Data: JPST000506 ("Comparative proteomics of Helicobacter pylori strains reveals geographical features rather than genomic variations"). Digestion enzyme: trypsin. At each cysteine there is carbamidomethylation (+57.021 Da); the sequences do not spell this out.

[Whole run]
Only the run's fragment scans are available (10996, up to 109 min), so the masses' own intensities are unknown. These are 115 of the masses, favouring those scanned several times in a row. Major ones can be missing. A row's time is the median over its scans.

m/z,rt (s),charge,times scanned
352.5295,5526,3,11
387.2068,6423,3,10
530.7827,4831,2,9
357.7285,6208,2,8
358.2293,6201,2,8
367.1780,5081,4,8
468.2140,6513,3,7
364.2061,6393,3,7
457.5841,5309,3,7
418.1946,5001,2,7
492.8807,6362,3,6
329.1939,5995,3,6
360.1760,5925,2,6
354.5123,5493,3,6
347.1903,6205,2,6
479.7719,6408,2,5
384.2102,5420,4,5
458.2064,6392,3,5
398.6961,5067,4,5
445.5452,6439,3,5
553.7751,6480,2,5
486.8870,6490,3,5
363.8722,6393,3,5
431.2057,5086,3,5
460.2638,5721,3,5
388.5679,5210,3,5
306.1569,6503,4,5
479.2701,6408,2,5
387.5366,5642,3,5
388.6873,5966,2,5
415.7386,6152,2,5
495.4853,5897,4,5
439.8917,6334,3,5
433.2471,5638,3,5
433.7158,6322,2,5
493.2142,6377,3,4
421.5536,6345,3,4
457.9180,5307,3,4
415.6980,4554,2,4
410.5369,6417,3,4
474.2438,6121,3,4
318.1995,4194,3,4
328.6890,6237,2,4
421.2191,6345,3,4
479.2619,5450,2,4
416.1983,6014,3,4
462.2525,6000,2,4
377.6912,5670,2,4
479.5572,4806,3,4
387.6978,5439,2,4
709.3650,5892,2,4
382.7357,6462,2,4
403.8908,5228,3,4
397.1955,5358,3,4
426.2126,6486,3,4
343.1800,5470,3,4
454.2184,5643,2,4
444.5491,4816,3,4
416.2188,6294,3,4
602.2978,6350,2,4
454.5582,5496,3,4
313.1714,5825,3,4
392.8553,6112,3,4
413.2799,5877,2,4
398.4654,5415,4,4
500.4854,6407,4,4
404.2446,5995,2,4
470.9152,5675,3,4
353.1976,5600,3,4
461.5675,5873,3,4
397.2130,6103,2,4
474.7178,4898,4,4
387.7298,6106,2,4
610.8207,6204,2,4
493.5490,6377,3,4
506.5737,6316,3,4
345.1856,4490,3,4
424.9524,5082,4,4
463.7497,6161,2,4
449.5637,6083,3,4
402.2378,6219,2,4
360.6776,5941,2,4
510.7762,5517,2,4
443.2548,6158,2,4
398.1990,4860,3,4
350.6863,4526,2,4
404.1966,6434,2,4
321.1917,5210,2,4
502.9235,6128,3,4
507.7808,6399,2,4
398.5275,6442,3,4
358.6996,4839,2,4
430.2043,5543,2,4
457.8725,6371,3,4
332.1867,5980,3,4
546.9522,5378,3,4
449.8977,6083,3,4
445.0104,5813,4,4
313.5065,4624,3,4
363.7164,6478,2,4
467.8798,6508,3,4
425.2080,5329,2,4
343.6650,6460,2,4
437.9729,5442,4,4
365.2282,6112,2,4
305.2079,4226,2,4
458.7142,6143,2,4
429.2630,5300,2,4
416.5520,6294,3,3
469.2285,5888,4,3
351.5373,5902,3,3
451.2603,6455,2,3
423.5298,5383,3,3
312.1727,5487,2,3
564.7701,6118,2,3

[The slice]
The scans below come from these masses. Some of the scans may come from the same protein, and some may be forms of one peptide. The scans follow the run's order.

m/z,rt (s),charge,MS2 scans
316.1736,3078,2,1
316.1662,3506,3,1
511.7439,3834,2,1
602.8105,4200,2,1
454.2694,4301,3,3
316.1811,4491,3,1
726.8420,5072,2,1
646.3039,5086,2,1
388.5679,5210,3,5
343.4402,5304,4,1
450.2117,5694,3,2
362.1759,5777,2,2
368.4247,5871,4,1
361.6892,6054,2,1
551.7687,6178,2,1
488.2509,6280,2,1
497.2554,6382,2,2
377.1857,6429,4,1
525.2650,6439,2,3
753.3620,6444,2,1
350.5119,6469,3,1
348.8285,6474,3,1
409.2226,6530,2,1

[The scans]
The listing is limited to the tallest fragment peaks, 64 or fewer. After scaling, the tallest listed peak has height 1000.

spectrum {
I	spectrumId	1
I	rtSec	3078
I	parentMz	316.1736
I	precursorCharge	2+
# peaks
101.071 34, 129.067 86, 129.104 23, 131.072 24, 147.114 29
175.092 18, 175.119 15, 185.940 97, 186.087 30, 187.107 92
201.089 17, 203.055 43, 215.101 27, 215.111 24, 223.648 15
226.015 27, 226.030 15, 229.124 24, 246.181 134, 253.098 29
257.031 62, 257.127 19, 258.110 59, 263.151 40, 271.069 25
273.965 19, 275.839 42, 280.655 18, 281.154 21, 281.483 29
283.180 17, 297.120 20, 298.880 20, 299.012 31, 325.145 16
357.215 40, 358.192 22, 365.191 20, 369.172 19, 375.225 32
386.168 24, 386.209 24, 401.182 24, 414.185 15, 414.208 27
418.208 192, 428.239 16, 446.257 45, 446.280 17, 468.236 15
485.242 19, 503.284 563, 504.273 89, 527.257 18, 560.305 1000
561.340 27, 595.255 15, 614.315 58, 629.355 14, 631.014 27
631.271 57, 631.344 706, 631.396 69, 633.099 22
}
First choice: AGGAEVK
Posterior probability: 98%
Protein: Hop family adhesin AlpB (alpB, A0A7K1P1C6)
Peak identities: 560.305 y6, 631.344 precursor, 503.284 y5, 246.181 y2, 129.067 b2, 258.110 GAE internal, 446.257 y4, 357.215 y3-18, 101.071 a2, 375.225 y3, 186.087 b3, 147.114 y1, 386.168 b5, 129.104 y1-18, 358.192 y3-17, 485.242 b6, 257.127 b4, 280.655 y6^2, 201.089 AE internal

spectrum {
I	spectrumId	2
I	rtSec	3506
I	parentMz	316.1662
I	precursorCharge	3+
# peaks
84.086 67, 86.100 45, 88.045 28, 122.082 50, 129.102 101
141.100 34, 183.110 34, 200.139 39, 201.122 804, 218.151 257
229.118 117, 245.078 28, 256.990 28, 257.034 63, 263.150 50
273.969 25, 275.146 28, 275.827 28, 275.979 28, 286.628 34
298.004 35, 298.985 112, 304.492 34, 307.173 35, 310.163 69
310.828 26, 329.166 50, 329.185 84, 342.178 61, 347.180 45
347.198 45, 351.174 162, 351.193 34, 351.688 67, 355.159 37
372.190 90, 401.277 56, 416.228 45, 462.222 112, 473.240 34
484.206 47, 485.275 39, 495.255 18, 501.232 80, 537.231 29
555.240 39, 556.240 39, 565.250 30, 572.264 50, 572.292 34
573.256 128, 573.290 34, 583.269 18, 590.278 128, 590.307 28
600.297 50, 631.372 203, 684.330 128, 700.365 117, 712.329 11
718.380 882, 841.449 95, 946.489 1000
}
First choice: DIKQDEAK
Posterior probability: 99%
Protein: Large ribosomal subunit protein uL1 (rplA, P56029)
Peak identities: 946.489 precursor, 718.380 y6, 201.122 a2, 218.151 y2, 351.174 y6-17^2, 573.256 y5-17, 590.278 y5, 229.118 b2, 700.365 y6-18, 462.222 y4, 129.102 y1-18, 372.190 KQD internal, 329.185 y3-18, 501.232 KQDE internal, 310.163 precursor-18^3, 572.264 y5-18, 600.297 b5, 347.198 y3, 416.228 y7^2, 200.139 y2-18, 485.275 b4, 245.078 DE internal, 583.269 b5-17, 712.329 b6-17

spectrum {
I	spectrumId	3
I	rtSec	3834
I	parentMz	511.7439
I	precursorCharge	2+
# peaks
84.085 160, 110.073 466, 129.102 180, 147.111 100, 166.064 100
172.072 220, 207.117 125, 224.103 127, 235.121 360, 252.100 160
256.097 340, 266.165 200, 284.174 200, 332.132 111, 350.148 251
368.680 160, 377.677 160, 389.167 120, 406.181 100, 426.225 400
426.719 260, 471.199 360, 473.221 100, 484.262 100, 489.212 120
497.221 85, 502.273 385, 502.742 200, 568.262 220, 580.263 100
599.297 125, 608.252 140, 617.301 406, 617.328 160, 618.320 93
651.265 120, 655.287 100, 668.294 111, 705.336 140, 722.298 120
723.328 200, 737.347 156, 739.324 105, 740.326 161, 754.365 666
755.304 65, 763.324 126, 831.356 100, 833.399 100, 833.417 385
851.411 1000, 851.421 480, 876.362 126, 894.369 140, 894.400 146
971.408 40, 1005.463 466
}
First choice: GNPHDFAHK
Posterior probability: 99%
Protein: Heme oxygenase HugZ (hugZ, O25087) (or a close relative)
Peak identities: 851.411 y7, 754.365 y6, 110.073 imm. H, 617.301 y5, 502.273 y4, 471.199 HDFA internal, 172.072 b2, 284.174 y2, 502.742 precursor-18^2, 129.102 y1-18, 252.100 b3-17, 368.680 y6-18^2, 377.677 y6^2, 737.347 y6-17, 876.362 b8, 599.297 y5-18, 722.298 b7-17, 739.324 b7, 147.111 y1, 406.181 b4, 484.262 y4-18, 833.399 y7-18

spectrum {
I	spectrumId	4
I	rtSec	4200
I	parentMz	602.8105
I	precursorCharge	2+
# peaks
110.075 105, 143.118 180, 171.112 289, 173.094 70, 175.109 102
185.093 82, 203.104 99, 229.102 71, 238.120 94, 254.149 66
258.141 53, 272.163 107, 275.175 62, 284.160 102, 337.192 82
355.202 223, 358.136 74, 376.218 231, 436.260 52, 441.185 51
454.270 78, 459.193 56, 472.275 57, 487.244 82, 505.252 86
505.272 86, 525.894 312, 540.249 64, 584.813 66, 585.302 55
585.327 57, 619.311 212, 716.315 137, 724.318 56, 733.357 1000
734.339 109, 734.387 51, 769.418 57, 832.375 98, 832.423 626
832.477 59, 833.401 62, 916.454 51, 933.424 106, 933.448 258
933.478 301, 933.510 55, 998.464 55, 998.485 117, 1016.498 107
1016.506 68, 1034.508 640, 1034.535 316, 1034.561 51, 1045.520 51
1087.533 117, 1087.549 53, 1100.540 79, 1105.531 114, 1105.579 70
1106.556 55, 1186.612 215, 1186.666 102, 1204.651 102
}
First choice: AVTTVNNETQK
Posterior probability: 65%
Competing matches: VATTVNNETQK, probability 25%
Different peptides fit this precursor.
Peak identities, assuming the first: 733.357 y6, 1034.508 y9, 832.423 y7, 933.478 y8, 171.112 b2, 376.218 y3, 355.202 b4-18, 619.311 y5, 143.118 a2, 716.315 y6-17, 272.163 b3, 1016.498 y9-18, 175.109 TT-28 internal, 203.104 TT internal, 505.252 y4, 185.093 TT-18 internal, 487.244 y4-18, 454.270 b5-18, 358.136 NNE internal, 254.149 b3-18, 275.175 y2, 472.275 b5, 258.141 y2-17, 916.454 y8-17

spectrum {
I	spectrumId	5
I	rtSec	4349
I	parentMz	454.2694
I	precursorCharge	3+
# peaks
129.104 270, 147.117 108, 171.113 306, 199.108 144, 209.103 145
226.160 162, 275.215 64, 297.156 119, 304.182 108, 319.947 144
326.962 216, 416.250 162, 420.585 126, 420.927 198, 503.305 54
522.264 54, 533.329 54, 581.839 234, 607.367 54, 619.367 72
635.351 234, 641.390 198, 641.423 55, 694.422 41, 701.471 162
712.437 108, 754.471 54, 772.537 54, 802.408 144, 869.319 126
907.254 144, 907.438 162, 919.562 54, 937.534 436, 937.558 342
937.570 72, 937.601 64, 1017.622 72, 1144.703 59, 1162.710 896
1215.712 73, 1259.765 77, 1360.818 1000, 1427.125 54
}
First choice: TPPKPQAPKPTAK
Posterior probability: 90%
Peak identities: 1162.710 y11, 937.558 y9, 171.113 a2, 129.104 y1-18, 641.390 y6, 416.250 y4, 199.108 b2, 297.156 PQA internal, 712.437 y7, 1259.765 y12, 1144.703 y11-18, 503.305 b5-18, 533.329 y10^2, 694.422 y7-18

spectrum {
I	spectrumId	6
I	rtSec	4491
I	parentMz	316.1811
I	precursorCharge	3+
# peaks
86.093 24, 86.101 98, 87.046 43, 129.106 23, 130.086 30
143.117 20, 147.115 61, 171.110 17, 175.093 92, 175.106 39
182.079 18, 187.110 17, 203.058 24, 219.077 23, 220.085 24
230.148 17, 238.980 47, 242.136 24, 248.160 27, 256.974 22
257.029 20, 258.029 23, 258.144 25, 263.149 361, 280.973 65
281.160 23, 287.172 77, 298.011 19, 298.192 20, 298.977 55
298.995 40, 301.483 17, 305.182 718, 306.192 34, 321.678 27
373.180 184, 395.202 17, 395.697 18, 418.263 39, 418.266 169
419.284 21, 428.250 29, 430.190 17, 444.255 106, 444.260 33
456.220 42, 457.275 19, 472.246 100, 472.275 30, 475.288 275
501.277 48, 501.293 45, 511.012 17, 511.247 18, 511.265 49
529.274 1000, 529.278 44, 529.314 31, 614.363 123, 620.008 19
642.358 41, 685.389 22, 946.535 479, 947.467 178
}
First choice: TRDVGIGTK
Posterior probability: 95%
Protein: Cytochrome-c peroxidase (EC518_04005, A0A438XQ41)
Peak identities: 529.274 b5, 305.182 y3, 946.535 precursor, 475.288 y5, 373.180 b3, 418.266 y4, 614.363 a6, 444.255 a4, 472.246 b4, 287.172 y3-18, 147.115 y1, 511.265 b5-18, 501.277 a5, 642.358 b6, 130.086 y1-17, 321.678 b6^2, 248.160 y2, 457.275 y5-18, 230.148 y2-18

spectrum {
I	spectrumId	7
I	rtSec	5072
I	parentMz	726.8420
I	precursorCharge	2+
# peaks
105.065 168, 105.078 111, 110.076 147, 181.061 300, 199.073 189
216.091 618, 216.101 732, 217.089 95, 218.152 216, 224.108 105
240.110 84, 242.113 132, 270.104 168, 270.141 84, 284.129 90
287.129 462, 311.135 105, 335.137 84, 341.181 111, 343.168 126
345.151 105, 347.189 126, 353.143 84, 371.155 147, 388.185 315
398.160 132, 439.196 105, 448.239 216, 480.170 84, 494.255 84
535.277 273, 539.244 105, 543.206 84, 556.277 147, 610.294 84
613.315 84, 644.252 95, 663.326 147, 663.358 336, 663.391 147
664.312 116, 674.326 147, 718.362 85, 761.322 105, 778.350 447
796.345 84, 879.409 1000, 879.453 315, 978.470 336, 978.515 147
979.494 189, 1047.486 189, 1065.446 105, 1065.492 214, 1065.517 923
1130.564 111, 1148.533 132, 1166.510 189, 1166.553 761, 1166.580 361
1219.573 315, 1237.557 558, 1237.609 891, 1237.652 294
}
First choice: SQATSVTNESTEAK
Posterior probability: 99%
Protein: Cag pathogenicity island protein (cag1, A5JGK1)
Peak identities: 879.409 y8, 1065.517 y10, 1237.609 y12, 1166.553 y11, 216.101 b2, 778.350 y7, 978.470 y9, 388.185 b4, 1219.573 y12-18, 535.277 y5, 218.152 y2, 448.239 y4, 199.073 b2-17, 1047.486 y10-18, 270.104 b3-17, 371.155 b4-17, 556.277 b6-18, 674.326 y13-18^2, 1148.533 y11-18, 347.189 y3, 664.312 y6, 761.322 y7-17, 610.294 y12-18^2

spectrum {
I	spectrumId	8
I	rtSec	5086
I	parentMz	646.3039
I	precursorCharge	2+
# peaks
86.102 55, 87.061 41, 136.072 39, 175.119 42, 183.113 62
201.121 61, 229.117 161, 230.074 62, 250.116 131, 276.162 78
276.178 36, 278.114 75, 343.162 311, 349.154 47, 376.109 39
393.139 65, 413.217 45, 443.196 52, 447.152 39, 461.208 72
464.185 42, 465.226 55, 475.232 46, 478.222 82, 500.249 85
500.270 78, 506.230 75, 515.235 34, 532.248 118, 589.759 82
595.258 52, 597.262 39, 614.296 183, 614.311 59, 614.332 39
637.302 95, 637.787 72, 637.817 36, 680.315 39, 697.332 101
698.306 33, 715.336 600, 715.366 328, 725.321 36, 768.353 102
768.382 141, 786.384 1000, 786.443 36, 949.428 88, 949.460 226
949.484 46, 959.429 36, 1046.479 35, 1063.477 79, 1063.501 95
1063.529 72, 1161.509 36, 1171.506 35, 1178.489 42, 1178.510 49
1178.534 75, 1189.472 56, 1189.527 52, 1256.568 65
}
First choice: LDNYATNSHTR
Posterior probability: 99%
Protein: Cag pathogenicity island protein (cagA, Q8KZI6)
Peak identities: 786.384 y7, 715.336 y6, 343.162 b3, 949.460 y8, 614.296 y5, 229.117 b2, 768.382 y7-18, 250.116 NY-28 internal, 532.248 y9^2, 697.332 y6-18, 637.302 precursor-18^2, 1063.501 y9, 500.249 y4, 589.759 y10^2, 276.162 y2, 278.114 NY internal, 506.230 b4, 637.787 precursor-17^2, 393.139 DNY internal, 230.074 DN internal, 201.121 a2, 1178.510 y10, 475.232 y8^2, 175.119 y1, 597.262 y5-17, 1161.509 y10-17, 1046.479 y9-17

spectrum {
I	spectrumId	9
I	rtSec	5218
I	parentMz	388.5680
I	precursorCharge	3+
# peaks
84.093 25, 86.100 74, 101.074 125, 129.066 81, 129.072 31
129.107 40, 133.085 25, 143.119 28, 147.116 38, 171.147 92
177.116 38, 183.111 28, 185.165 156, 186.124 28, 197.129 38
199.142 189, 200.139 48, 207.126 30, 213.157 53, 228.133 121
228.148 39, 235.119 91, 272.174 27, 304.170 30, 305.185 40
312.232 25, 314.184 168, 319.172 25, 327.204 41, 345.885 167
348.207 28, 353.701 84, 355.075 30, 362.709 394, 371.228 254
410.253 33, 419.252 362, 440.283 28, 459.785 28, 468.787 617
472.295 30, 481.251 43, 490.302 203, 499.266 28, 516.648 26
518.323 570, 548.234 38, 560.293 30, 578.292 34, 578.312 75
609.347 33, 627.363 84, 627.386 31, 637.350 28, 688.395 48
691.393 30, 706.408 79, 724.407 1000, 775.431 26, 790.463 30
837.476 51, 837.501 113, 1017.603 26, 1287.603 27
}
First choice: GAVVLPHGTGKK
Posterior probability: 99%
Protein: Large ribosomal subunit protein uL1 (rplA, P56029)
Peak identities: 724.407 y7, 468.787 y9^2, 518.323 y10^2, 362.709 y7^2, 419.252 y8^2, 490.302 y5, 314.184 y6^2, 345.885 y10^3, 228.133 b3, 837.501 y8, 235.119 PH internal, 353.701 y7-18^2, 627.363 y6, 129.066 b2, 706.408 y7-18, 200.139 a3, 327.204 b4, 609.347 y6-18, 410.253 y8-18^2, 472.295 y5-18, 207.126 PH-28 internal, 459.785 y9-18^2, 440.283 b5, 186.124 GK internal, 348.207 LPH internal, 1017.603 b11, 312.232 VVL internal

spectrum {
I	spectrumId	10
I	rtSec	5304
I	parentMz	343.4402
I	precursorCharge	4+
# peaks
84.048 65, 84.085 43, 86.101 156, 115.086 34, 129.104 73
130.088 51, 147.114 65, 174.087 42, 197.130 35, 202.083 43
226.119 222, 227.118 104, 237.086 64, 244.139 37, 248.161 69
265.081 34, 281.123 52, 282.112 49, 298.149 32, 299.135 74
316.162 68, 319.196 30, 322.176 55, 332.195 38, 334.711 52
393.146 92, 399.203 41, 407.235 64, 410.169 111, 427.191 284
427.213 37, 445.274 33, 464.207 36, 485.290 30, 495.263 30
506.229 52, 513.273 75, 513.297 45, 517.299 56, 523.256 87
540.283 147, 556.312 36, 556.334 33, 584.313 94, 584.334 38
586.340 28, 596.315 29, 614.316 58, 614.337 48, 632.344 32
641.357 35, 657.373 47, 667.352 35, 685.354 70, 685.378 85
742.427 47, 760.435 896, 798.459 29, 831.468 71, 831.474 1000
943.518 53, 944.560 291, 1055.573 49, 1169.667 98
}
First choice: NSPQLASRPTATK
Posterior probability: 99%
Protein: a variant or close relative of Hop family adhesin AlpB (alpB, A0A7K1P1C6)
Peak identities: 760.435 y7, 944.560 y9, 427.191 b4, 226.119 PQ internal, 540.283 b5, 410.169 b4-17, 1169.667 y11, 523.256 b5-17, 299.135 b3, 129.104 y1-18, 831.468 y8, 248.161 y2, 147.114 y1, 407.235 y8-18^2, 517.299 y5, 281.123 b3-18, 130.088 y1-17, 1055.573 y10-17, 282.112 b3-17, 742.427 y7-18, 202.083 b2, 174.087 a2, 244.139 SR internal, 319.196 y3

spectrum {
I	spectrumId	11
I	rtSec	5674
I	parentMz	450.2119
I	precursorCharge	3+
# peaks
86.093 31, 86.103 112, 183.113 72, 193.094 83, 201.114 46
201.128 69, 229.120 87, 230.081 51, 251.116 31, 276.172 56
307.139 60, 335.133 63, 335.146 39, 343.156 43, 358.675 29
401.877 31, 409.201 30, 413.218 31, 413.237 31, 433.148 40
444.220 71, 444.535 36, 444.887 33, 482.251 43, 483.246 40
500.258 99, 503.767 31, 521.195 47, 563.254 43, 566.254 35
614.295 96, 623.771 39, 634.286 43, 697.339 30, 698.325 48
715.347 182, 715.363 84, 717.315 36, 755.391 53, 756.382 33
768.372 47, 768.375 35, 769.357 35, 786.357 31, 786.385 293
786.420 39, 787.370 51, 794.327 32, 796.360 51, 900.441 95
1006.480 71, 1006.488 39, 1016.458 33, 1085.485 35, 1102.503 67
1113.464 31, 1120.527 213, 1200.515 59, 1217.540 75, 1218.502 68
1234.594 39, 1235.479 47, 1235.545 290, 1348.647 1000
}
First choice: unknown

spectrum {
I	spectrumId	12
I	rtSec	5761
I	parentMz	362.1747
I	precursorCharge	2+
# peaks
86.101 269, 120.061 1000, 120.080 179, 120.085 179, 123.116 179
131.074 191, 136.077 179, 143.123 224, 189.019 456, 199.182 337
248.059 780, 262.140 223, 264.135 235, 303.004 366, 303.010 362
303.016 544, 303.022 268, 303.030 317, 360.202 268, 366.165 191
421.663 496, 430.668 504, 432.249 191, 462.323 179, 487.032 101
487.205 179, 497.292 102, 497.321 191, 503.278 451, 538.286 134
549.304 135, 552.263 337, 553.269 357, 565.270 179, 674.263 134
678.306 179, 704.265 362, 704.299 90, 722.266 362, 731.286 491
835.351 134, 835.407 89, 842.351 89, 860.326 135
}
First choice: no confident match

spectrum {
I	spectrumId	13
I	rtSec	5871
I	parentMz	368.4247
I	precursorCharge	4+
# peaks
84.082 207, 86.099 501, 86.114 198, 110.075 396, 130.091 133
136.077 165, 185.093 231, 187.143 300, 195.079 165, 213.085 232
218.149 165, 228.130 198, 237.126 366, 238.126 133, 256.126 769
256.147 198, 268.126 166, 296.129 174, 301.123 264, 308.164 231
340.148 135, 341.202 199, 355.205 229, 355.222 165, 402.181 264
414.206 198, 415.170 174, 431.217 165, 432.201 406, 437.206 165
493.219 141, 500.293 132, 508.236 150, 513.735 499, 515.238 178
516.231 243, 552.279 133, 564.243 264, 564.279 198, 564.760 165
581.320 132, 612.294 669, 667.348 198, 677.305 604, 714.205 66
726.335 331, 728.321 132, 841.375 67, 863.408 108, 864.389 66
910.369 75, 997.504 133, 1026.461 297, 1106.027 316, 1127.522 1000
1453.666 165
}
First choice: ETITYHNPCHAK
Posterior probability: 99%
Protein: Glycolate oxidase iron-sulfur subunit (F7209_04105, A0ABD6HIJ5)
Peak identities: 1127.522 y9, 612.294 y5, 86.099 imm. L/I, 513.735 y8^2, 432.201 y7^2, 726.335 y6, 1026.461 y8, 402.181 TYH internal, 213.085 b2-18, 355.205 y3, 84.082 imm. K-17, 414.206 y10^3, 515.238 y4, 136.077 imm. Y, 218.149 y2, 863.408 y7, 841.375 b7-18

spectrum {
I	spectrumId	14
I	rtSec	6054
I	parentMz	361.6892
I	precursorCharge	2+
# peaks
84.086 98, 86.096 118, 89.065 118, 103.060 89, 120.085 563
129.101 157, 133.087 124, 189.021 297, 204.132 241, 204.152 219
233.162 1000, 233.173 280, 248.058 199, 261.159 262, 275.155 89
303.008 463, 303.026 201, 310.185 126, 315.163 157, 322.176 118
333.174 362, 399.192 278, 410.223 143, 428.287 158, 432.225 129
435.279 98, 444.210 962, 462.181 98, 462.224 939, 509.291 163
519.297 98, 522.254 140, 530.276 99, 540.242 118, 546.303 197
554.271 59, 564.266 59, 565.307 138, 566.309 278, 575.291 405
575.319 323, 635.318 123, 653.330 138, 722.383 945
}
First choice: not identified

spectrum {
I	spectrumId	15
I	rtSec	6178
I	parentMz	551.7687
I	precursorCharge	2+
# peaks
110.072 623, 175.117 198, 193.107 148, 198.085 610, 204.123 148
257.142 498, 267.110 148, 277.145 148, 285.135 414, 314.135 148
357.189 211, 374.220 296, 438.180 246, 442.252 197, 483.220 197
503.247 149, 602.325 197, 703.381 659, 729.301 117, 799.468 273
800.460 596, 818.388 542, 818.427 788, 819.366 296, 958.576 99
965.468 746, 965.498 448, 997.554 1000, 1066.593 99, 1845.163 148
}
First choice: HFDTVEAGAR
Posterior probability: 99%
Protein: TonB-dependent receptor family protein (F7218_02790, A0A7K1NZE2)
Peak identities: 965.468 y9, 703.381 y7, 110.072 imm. H, 818.388 y8, 257.142 a2, 285.135 b2, 374.220 y4, 357.189 y4-17, 175.117 y1, 602.325 y6

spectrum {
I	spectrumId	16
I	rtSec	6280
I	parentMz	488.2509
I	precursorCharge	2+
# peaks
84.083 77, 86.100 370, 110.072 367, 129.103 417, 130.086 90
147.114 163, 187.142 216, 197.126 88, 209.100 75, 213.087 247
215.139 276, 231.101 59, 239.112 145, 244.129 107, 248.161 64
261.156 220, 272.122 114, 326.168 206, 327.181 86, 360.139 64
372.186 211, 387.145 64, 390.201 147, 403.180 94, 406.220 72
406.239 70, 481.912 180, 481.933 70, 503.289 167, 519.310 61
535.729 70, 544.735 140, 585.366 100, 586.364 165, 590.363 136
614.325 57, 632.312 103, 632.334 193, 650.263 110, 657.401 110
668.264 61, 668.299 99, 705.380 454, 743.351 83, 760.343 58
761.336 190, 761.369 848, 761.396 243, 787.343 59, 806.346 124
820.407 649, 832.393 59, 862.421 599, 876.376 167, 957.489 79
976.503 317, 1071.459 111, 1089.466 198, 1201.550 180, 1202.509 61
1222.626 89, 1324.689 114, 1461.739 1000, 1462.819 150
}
First choice: LTEEIENK
Posterior probability: 99%
Protein: RelA/SpoT family protein (F7218_07255, A0A7K1P1Q0)
Peak identities: 761.369 y6, 862.421 y7, 129.103 y1-18, 215.139 b2, 261.156 y2, 187.142 a2, 372.186 y3-18, 326.168 b3-18, 632.334 y5, 503.289 y4, 147.114 y1, 390.201 y3, 244.129 y2-17, 130.086 y1-17, 197.126 b2-18, 743.351 y6-18, 614.325 y5-18

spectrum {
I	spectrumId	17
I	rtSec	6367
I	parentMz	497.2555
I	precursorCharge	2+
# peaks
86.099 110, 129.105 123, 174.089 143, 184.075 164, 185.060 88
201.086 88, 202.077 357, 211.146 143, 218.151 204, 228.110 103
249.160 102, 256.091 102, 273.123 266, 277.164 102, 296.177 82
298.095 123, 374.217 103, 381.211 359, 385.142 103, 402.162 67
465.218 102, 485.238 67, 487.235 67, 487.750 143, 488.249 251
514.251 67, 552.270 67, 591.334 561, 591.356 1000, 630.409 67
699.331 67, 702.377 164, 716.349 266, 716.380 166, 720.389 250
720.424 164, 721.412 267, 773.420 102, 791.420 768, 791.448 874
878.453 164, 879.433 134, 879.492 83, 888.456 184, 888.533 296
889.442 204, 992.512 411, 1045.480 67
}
First choice: NSAEPIYAK as its M+1 isotope
Posterior probability: 99%
Protein: Cag pathogenicity island protein (cagA, Q8KZI6)
Peak identities: 591.356 y5, 791.420 y7, 381.211 y3, 273.123 b3, 488.249 precursor-17^2, 720.389 y6, 218.151 y2, 184.075 b2-18, 702.377 y6-18, 878.453 y8, 174.089 a2, 487.750 precursor-18^2, 86.099 imm. L/I, 385.142 b4-17, 256.091 b3-17, 773.420 y7-18, 201.086 AE internal, 296.177 y5^2, 402.162 b4

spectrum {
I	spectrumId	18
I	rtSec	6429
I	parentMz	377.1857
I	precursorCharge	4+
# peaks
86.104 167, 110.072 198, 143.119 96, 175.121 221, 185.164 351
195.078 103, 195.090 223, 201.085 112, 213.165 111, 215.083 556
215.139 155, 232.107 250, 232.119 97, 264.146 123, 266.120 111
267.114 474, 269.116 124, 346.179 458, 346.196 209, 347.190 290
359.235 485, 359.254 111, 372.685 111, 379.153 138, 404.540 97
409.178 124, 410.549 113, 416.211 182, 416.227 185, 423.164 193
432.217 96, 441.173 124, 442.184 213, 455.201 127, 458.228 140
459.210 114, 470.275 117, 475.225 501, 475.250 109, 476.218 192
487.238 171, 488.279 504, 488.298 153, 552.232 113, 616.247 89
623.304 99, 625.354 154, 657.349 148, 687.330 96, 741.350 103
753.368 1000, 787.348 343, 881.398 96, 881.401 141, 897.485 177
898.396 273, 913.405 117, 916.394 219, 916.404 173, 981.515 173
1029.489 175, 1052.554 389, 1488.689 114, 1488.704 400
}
First choice: CVGHAEINHEALR
Posterior probability: 50%
Competing matches: CVGHAEINHEAIR, probability 50%
These differ only by I and L, which have the same mass.
Protein: Cytosine-specific methyltransferase (HPKE_12830, A0A7G1HNX1)
Peak identities, assuming the first: 753.368 precursor^2, 488.279 y4, 359.235 y3, 1052.554 y9, 175.121 y1, 110.072 imm. H, 416.211 y11^3, 981.515 y8, 625.354 y5, 470.275 y4-18, 372.685 precursor-18^4, 881.398 b8

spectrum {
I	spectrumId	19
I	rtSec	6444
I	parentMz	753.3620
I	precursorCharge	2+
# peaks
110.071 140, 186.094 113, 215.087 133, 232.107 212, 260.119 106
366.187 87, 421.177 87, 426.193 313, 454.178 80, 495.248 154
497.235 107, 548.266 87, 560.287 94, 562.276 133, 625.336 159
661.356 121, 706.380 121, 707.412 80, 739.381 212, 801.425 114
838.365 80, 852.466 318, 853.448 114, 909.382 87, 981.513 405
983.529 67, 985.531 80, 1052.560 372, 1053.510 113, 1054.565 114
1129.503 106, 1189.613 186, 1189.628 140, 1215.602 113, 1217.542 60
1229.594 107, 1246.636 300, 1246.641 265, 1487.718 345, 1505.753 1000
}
First choice: CVGHAEINHEALR
Posterior probability: 45%
Competing matches: CVGHAEINHEAIR, probability 45%
These differ only by I and L, which have the same mass.
Protein: Cytosine-specific methyltransferase (HPKE_12830, A0A7G1HNX1)
Peak identities, assuming the first: 981.513 y8, 1052.560 y9, 852.466 y7, 1246.636 y11, 232.107 a2, 739.381 y6, 1189.613 y10, 625.336 y5, 110.071 imm. H, 1229.594 y11-17, 1129.503 b10-18

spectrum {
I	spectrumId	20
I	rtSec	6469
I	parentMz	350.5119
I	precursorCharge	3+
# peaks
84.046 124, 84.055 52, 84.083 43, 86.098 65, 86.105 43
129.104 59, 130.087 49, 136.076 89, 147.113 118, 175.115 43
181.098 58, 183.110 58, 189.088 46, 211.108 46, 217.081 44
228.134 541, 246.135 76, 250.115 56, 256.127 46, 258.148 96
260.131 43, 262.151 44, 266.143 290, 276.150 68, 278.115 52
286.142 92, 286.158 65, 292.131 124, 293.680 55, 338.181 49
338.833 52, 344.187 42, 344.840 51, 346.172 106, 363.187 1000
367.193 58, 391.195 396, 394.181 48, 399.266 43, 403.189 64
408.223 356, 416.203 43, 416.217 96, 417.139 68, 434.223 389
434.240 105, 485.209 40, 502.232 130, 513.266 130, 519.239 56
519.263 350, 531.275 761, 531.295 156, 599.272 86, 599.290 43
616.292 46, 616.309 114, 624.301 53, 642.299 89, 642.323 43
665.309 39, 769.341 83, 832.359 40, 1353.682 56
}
First choice: LNYQPASEK
Posterior probability: 75%
Peak identities: 363.187 y3, 531.275 y5, 228.134 b2, 391.195 b3, 434.223 y4, 519.263 b4, 266.143 y5^2, 502.232 b4-17, 513.266 y5-18, 292.131 YQ internal, 147.113 y1, 616.309 b5, 258.148 y2-18, 416.217 y4-18, 136.076 imm. Y, 642.299 y6-17, 276.150 y2, 86.098 imm. L/I, 403.189 y7-17^2, 278.115 NY internal, 344.840 precursor-17^3, 130.087 y1-17, 211.108 b2-17, 256.127 PAS internal, 189.088 SE-28 internal, 217.081 SE internal, 599.290 b5-17

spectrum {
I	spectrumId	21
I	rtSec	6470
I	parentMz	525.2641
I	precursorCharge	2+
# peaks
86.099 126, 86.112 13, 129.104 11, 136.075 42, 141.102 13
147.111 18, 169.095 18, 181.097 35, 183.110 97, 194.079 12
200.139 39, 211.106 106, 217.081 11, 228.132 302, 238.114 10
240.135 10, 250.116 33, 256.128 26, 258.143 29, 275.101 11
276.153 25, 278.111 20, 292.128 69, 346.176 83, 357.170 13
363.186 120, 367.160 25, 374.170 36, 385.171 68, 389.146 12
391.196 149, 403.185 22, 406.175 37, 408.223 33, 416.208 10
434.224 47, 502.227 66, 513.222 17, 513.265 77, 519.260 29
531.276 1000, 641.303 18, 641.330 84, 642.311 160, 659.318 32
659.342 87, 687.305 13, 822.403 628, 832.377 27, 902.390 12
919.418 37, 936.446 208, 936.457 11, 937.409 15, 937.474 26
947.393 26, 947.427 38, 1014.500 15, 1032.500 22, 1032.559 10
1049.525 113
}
First choice: LNYQPASEK
Posterior probability: 75%
Peak identities: 531.276 y5, 822.403 y7, 228.132 b2, 936.446 y8, 642.311 y6-17, 391.196 b3, 86.099 imm. L/I, 363.186 y3, 1049.525 precursor, 211.106 b2-17, 659.342 y6, 641.330 y6-18, 513.265 y5-18, 292.128 YQ internal, 385.171 PASE internal, 502.227 b4-17, 434.224 y4, 136.075 imm. Y, 200.139 a2, 919.418 y8-17, 374.170 b3-17, 250.116 NY-28 internal, 519.260 b4, 258.143 y2-18, 256.128 PAS internal, 276.153 y2, 403.185 y7-17^2, 278.111 NY internal, 147.111 y1, 217.081 SE internal, 416.208 y4-18

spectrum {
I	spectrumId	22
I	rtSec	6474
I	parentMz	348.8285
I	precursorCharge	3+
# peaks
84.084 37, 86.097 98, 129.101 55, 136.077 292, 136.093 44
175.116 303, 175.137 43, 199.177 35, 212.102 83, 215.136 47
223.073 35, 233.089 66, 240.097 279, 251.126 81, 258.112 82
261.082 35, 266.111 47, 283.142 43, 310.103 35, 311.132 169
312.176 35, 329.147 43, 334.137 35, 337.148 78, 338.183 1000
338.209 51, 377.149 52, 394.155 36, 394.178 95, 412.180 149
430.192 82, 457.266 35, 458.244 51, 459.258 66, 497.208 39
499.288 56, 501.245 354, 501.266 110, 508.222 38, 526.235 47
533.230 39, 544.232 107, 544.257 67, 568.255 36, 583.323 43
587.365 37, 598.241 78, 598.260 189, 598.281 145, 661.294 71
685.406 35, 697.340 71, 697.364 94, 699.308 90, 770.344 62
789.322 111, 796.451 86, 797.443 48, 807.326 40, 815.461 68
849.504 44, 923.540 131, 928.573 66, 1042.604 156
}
First choice: EQATNYYR
Posterior probability: 99%
Protein: DUF4006 family protein (BB451_02590, A0AB73HK52)
Peak identities: 338.183 y2, 501.245 y3, 175.116 y1, 136.077 imm. Y, 240.097 b2-18, 598.260 y4-17, 311.132 b3-18, 412.180 b4-18, 544.232 b5, 699.308 y5-17, 430.192 b4, 258.112 b2, 251.126 y3^2, 770.344 y6-17, 526.235 b5-18, 329.147 b3

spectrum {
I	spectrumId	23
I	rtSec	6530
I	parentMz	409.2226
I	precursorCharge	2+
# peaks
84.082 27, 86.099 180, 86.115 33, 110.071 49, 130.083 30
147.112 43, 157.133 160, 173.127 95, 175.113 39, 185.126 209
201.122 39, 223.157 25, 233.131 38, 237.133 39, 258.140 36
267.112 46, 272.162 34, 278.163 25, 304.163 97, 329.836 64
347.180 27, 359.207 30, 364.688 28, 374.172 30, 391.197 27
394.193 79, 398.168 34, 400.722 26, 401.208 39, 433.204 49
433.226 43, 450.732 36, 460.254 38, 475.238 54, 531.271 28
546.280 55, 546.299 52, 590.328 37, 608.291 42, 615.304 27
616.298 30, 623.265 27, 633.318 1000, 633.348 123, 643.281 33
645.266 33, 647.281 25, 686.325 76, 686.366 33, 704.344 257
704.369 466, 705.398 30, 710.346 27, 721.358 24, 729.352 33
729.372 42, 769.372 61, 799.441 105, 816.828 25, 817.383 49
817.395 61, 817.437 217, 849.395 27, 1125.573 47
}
First choice: IASLEER
Posterior probability: 80%
Protein: Anaphase-promoting protein (DD776_07995, A0A496JA16), if the peptide is right
Peak identities: 633.318 y5, 704.369 y6, 817.437 precursor, 185.126 b2, 86.099 imm. L/I, 157.133 a2, 304.163 y2, 173.127 SL-28 internal, 546.280 y4, 433.204 y3, 201.122 SL internal, 272.162 b3, 616.298 y5-17, 615.304 y5-18

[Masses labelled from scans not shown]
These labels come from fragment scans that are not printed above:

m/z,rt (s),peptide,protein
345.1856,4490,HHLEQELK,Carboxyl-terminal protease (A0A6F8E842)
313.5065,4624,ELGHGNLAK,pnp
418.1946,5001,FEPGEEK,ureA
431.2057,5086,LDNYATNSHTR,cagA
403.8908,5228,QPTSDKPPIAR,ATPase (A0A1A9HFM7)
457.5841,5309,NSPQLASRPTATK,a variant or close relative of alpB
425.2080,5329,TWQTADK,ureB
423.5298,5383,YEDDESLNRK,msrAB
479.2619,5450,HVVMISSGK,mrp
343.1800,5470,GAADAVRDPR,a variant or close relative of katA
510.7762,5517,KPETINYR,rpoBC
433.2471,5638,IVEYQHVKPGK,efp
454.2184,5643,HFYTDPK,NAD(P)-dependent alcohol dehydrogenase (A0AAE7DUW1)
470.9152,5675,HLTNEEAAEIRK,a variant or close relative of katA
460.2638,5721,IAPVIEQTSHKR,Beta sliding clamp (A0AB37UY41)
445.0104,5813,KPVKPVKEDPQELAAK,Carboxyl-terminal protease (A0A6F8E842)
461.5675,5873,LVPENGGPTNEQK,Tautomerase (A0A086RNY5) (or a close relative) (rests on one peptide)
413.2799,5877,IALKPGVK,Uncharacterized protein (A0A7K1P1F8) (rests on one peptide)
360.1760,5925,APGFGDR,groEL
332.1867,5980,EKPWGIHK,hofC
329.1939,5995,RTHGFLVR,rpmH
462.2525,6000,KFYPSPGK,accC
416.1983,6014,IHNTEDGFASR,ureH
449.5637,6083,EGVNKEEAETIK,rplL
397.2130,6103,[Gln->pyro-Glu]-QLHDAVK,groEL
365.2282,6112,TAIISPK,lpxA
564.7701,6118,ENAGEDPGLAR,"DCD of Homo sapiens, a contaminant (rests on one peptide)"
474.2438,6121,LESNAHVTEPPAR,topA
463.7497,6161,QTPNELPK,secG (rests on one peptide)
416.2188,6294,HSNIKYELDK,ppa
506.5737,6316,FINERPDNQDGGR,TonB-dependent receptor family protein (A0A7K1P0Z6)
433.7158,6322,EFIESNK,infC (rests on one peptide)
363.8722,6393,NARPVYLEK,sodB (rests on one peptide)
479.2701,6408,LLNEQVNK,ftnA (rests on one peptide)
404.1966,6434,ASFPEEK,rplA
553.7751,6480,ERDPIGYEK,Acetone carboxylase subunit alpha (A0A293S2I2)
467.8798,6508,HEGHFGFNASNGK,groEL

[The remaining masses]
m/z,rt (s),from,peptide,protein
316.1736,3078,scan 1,AGGAEVK,alpB
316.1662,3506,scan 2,DIKQDEAK,rplA
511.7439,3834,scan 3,GNPHDFAHK,hugZ (or a close relative)
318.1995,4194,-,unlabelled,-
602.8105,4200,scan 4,AVTTVNNETQK (uncertain),-
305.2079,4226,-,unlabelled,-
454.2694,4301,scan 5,TPPKPQAPKPTAK,-
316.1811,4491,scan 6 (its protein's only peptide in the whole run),TRDVGIGTK,Cytochrome-c peroxidase (A0A438XQ41) (rests on one peptide)
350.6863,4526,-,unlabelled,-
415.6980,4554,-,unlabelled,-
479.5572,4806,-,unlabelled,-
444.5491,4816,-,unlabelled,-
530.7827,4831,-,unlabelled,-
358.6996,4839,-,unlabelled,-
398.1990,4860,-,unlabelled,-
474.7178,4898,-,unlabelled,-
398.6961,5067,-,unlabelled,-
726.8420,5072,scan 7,SQATSVTNESTEAK,cag1
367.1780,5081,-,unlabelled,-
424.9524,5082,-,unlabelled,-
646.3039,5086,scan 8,LDNYATNSHTR,cagA
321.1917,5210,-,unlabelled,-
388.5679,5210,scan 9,GAVVLPHGTGKK,rplA
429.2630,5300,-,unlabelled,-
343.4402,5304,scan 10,NSPQLASRPTATK,a variant or close relative of alpB
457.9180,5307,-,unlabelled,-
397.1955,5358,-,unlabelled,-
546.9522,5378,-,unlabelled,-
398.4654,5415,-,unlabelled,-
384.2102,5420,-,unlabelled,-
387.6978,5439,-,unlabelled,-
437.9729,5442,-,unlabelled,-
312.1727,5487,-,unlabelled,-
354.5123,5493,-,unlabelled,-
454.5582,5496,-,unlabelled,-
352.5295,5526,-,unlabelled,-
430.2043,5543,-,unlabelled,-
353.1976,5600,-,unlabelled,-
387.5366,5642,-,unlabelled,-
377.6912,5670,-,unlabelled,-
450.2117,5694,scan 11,unlabelled,-
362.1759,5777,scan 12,unlabelled,-
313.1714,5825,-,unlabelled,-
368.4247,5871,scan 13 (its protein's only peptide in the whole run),ETITYHNPCHAK,Glycolate oxidase iron-sulfur subunit (A0ABD6HIJ5) (rests on one peptide)
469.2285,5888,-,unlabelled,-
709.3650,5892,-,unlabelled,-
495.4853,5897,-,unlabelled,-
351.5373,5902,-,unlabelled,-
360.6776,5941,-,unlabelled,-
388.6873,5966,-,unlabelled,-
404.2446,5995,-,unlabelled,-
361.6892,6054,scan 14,unlabelled,-
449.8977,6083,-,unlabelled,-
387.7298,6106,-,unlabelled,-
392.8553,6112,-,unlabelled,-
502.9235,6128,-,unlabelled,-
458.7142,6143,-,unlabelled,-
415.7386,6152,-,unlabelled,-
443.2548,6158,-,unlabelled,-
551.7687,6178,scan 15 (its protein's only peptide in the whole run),HFDTVEAGAR,TonB-dependent receptor family protein (A0A7K1NZE2) (rests on one peptide)
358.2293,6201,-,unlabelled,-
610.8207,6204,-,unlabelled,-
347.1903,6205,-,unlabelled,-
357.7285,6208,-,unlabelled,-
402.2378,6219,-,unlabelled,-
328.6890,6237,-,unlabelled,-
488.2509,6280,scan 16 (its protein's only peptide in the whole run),LTEEIENK,RelA/SpoT family protein (A0A7K1P1Q0) (rests on one peptide)
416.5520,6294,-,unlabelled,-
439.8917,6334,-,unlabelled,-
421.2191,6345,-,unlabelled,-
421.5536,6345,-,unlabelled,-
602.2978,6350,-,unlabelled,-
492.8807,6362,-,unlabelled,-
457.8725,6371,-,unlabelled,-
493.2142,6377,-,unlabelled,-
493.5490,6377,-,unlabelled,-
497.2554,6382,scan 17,NSAEPIYAK as its M+1 isotope,cagA
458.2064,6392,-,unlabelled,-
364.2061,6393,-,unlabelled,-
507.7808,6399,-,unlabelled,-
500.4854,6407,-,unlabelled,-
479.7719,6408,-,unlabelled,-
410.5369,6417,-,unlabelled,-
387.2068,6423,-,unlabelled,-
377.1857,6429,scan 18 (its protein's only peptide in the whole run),CVGHAEINHEALR (I or L uncertain),Cytosine-specific methyltransferase (A0A7G1HNX1) (rests on one peptide)
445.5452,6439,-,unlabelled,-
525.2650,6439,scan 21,LNYQPASEK (uncertain),-
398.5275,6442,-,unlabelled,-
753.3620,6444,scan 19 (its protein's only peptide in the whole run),CVGHAEINHEALR (I or L uncertain),Cytosine-specific methyltransferase (A0A7G1HNX1) (rests on one peptide)
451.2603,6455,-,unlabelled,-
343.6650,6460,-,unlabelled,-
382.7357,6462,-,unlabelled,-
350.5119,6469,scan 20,LNYQPASEK (uncertain),-
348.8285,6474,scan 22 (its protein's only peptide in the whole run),EQATNYYR,DUF4006 family protein (A0AB73HK52) (rests on one peptide)
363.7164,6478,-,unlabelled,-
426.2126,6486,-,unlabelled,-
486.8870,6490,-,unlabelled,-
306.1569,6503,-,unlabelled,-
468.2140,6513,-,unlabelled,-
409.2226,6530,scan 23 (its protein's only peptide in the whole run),IASLEER (uncertain),"Anaphase-promoting protein (A0A496JA16), if the peptide is right (rests on one peptide)"

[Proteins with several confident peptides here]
- Scans 1 and 10: 2 peptides of Hop family adhesin AlpB (alpB, A0A7K1P1C6) or of its close relatives.
- Scans 2 and 9: 2 peptides of Large ribosomal subunit protein uL1 (rplA, P56029). These scans cover residues 62-73 and 82-89 of its 234 residues.
- Scans 8 and 17: 2 peptides of Cag pathogenicity island protein (cagA, Q8KZI6). These scans cover residues 877-885 and 1047-1057 of its 1172 residues.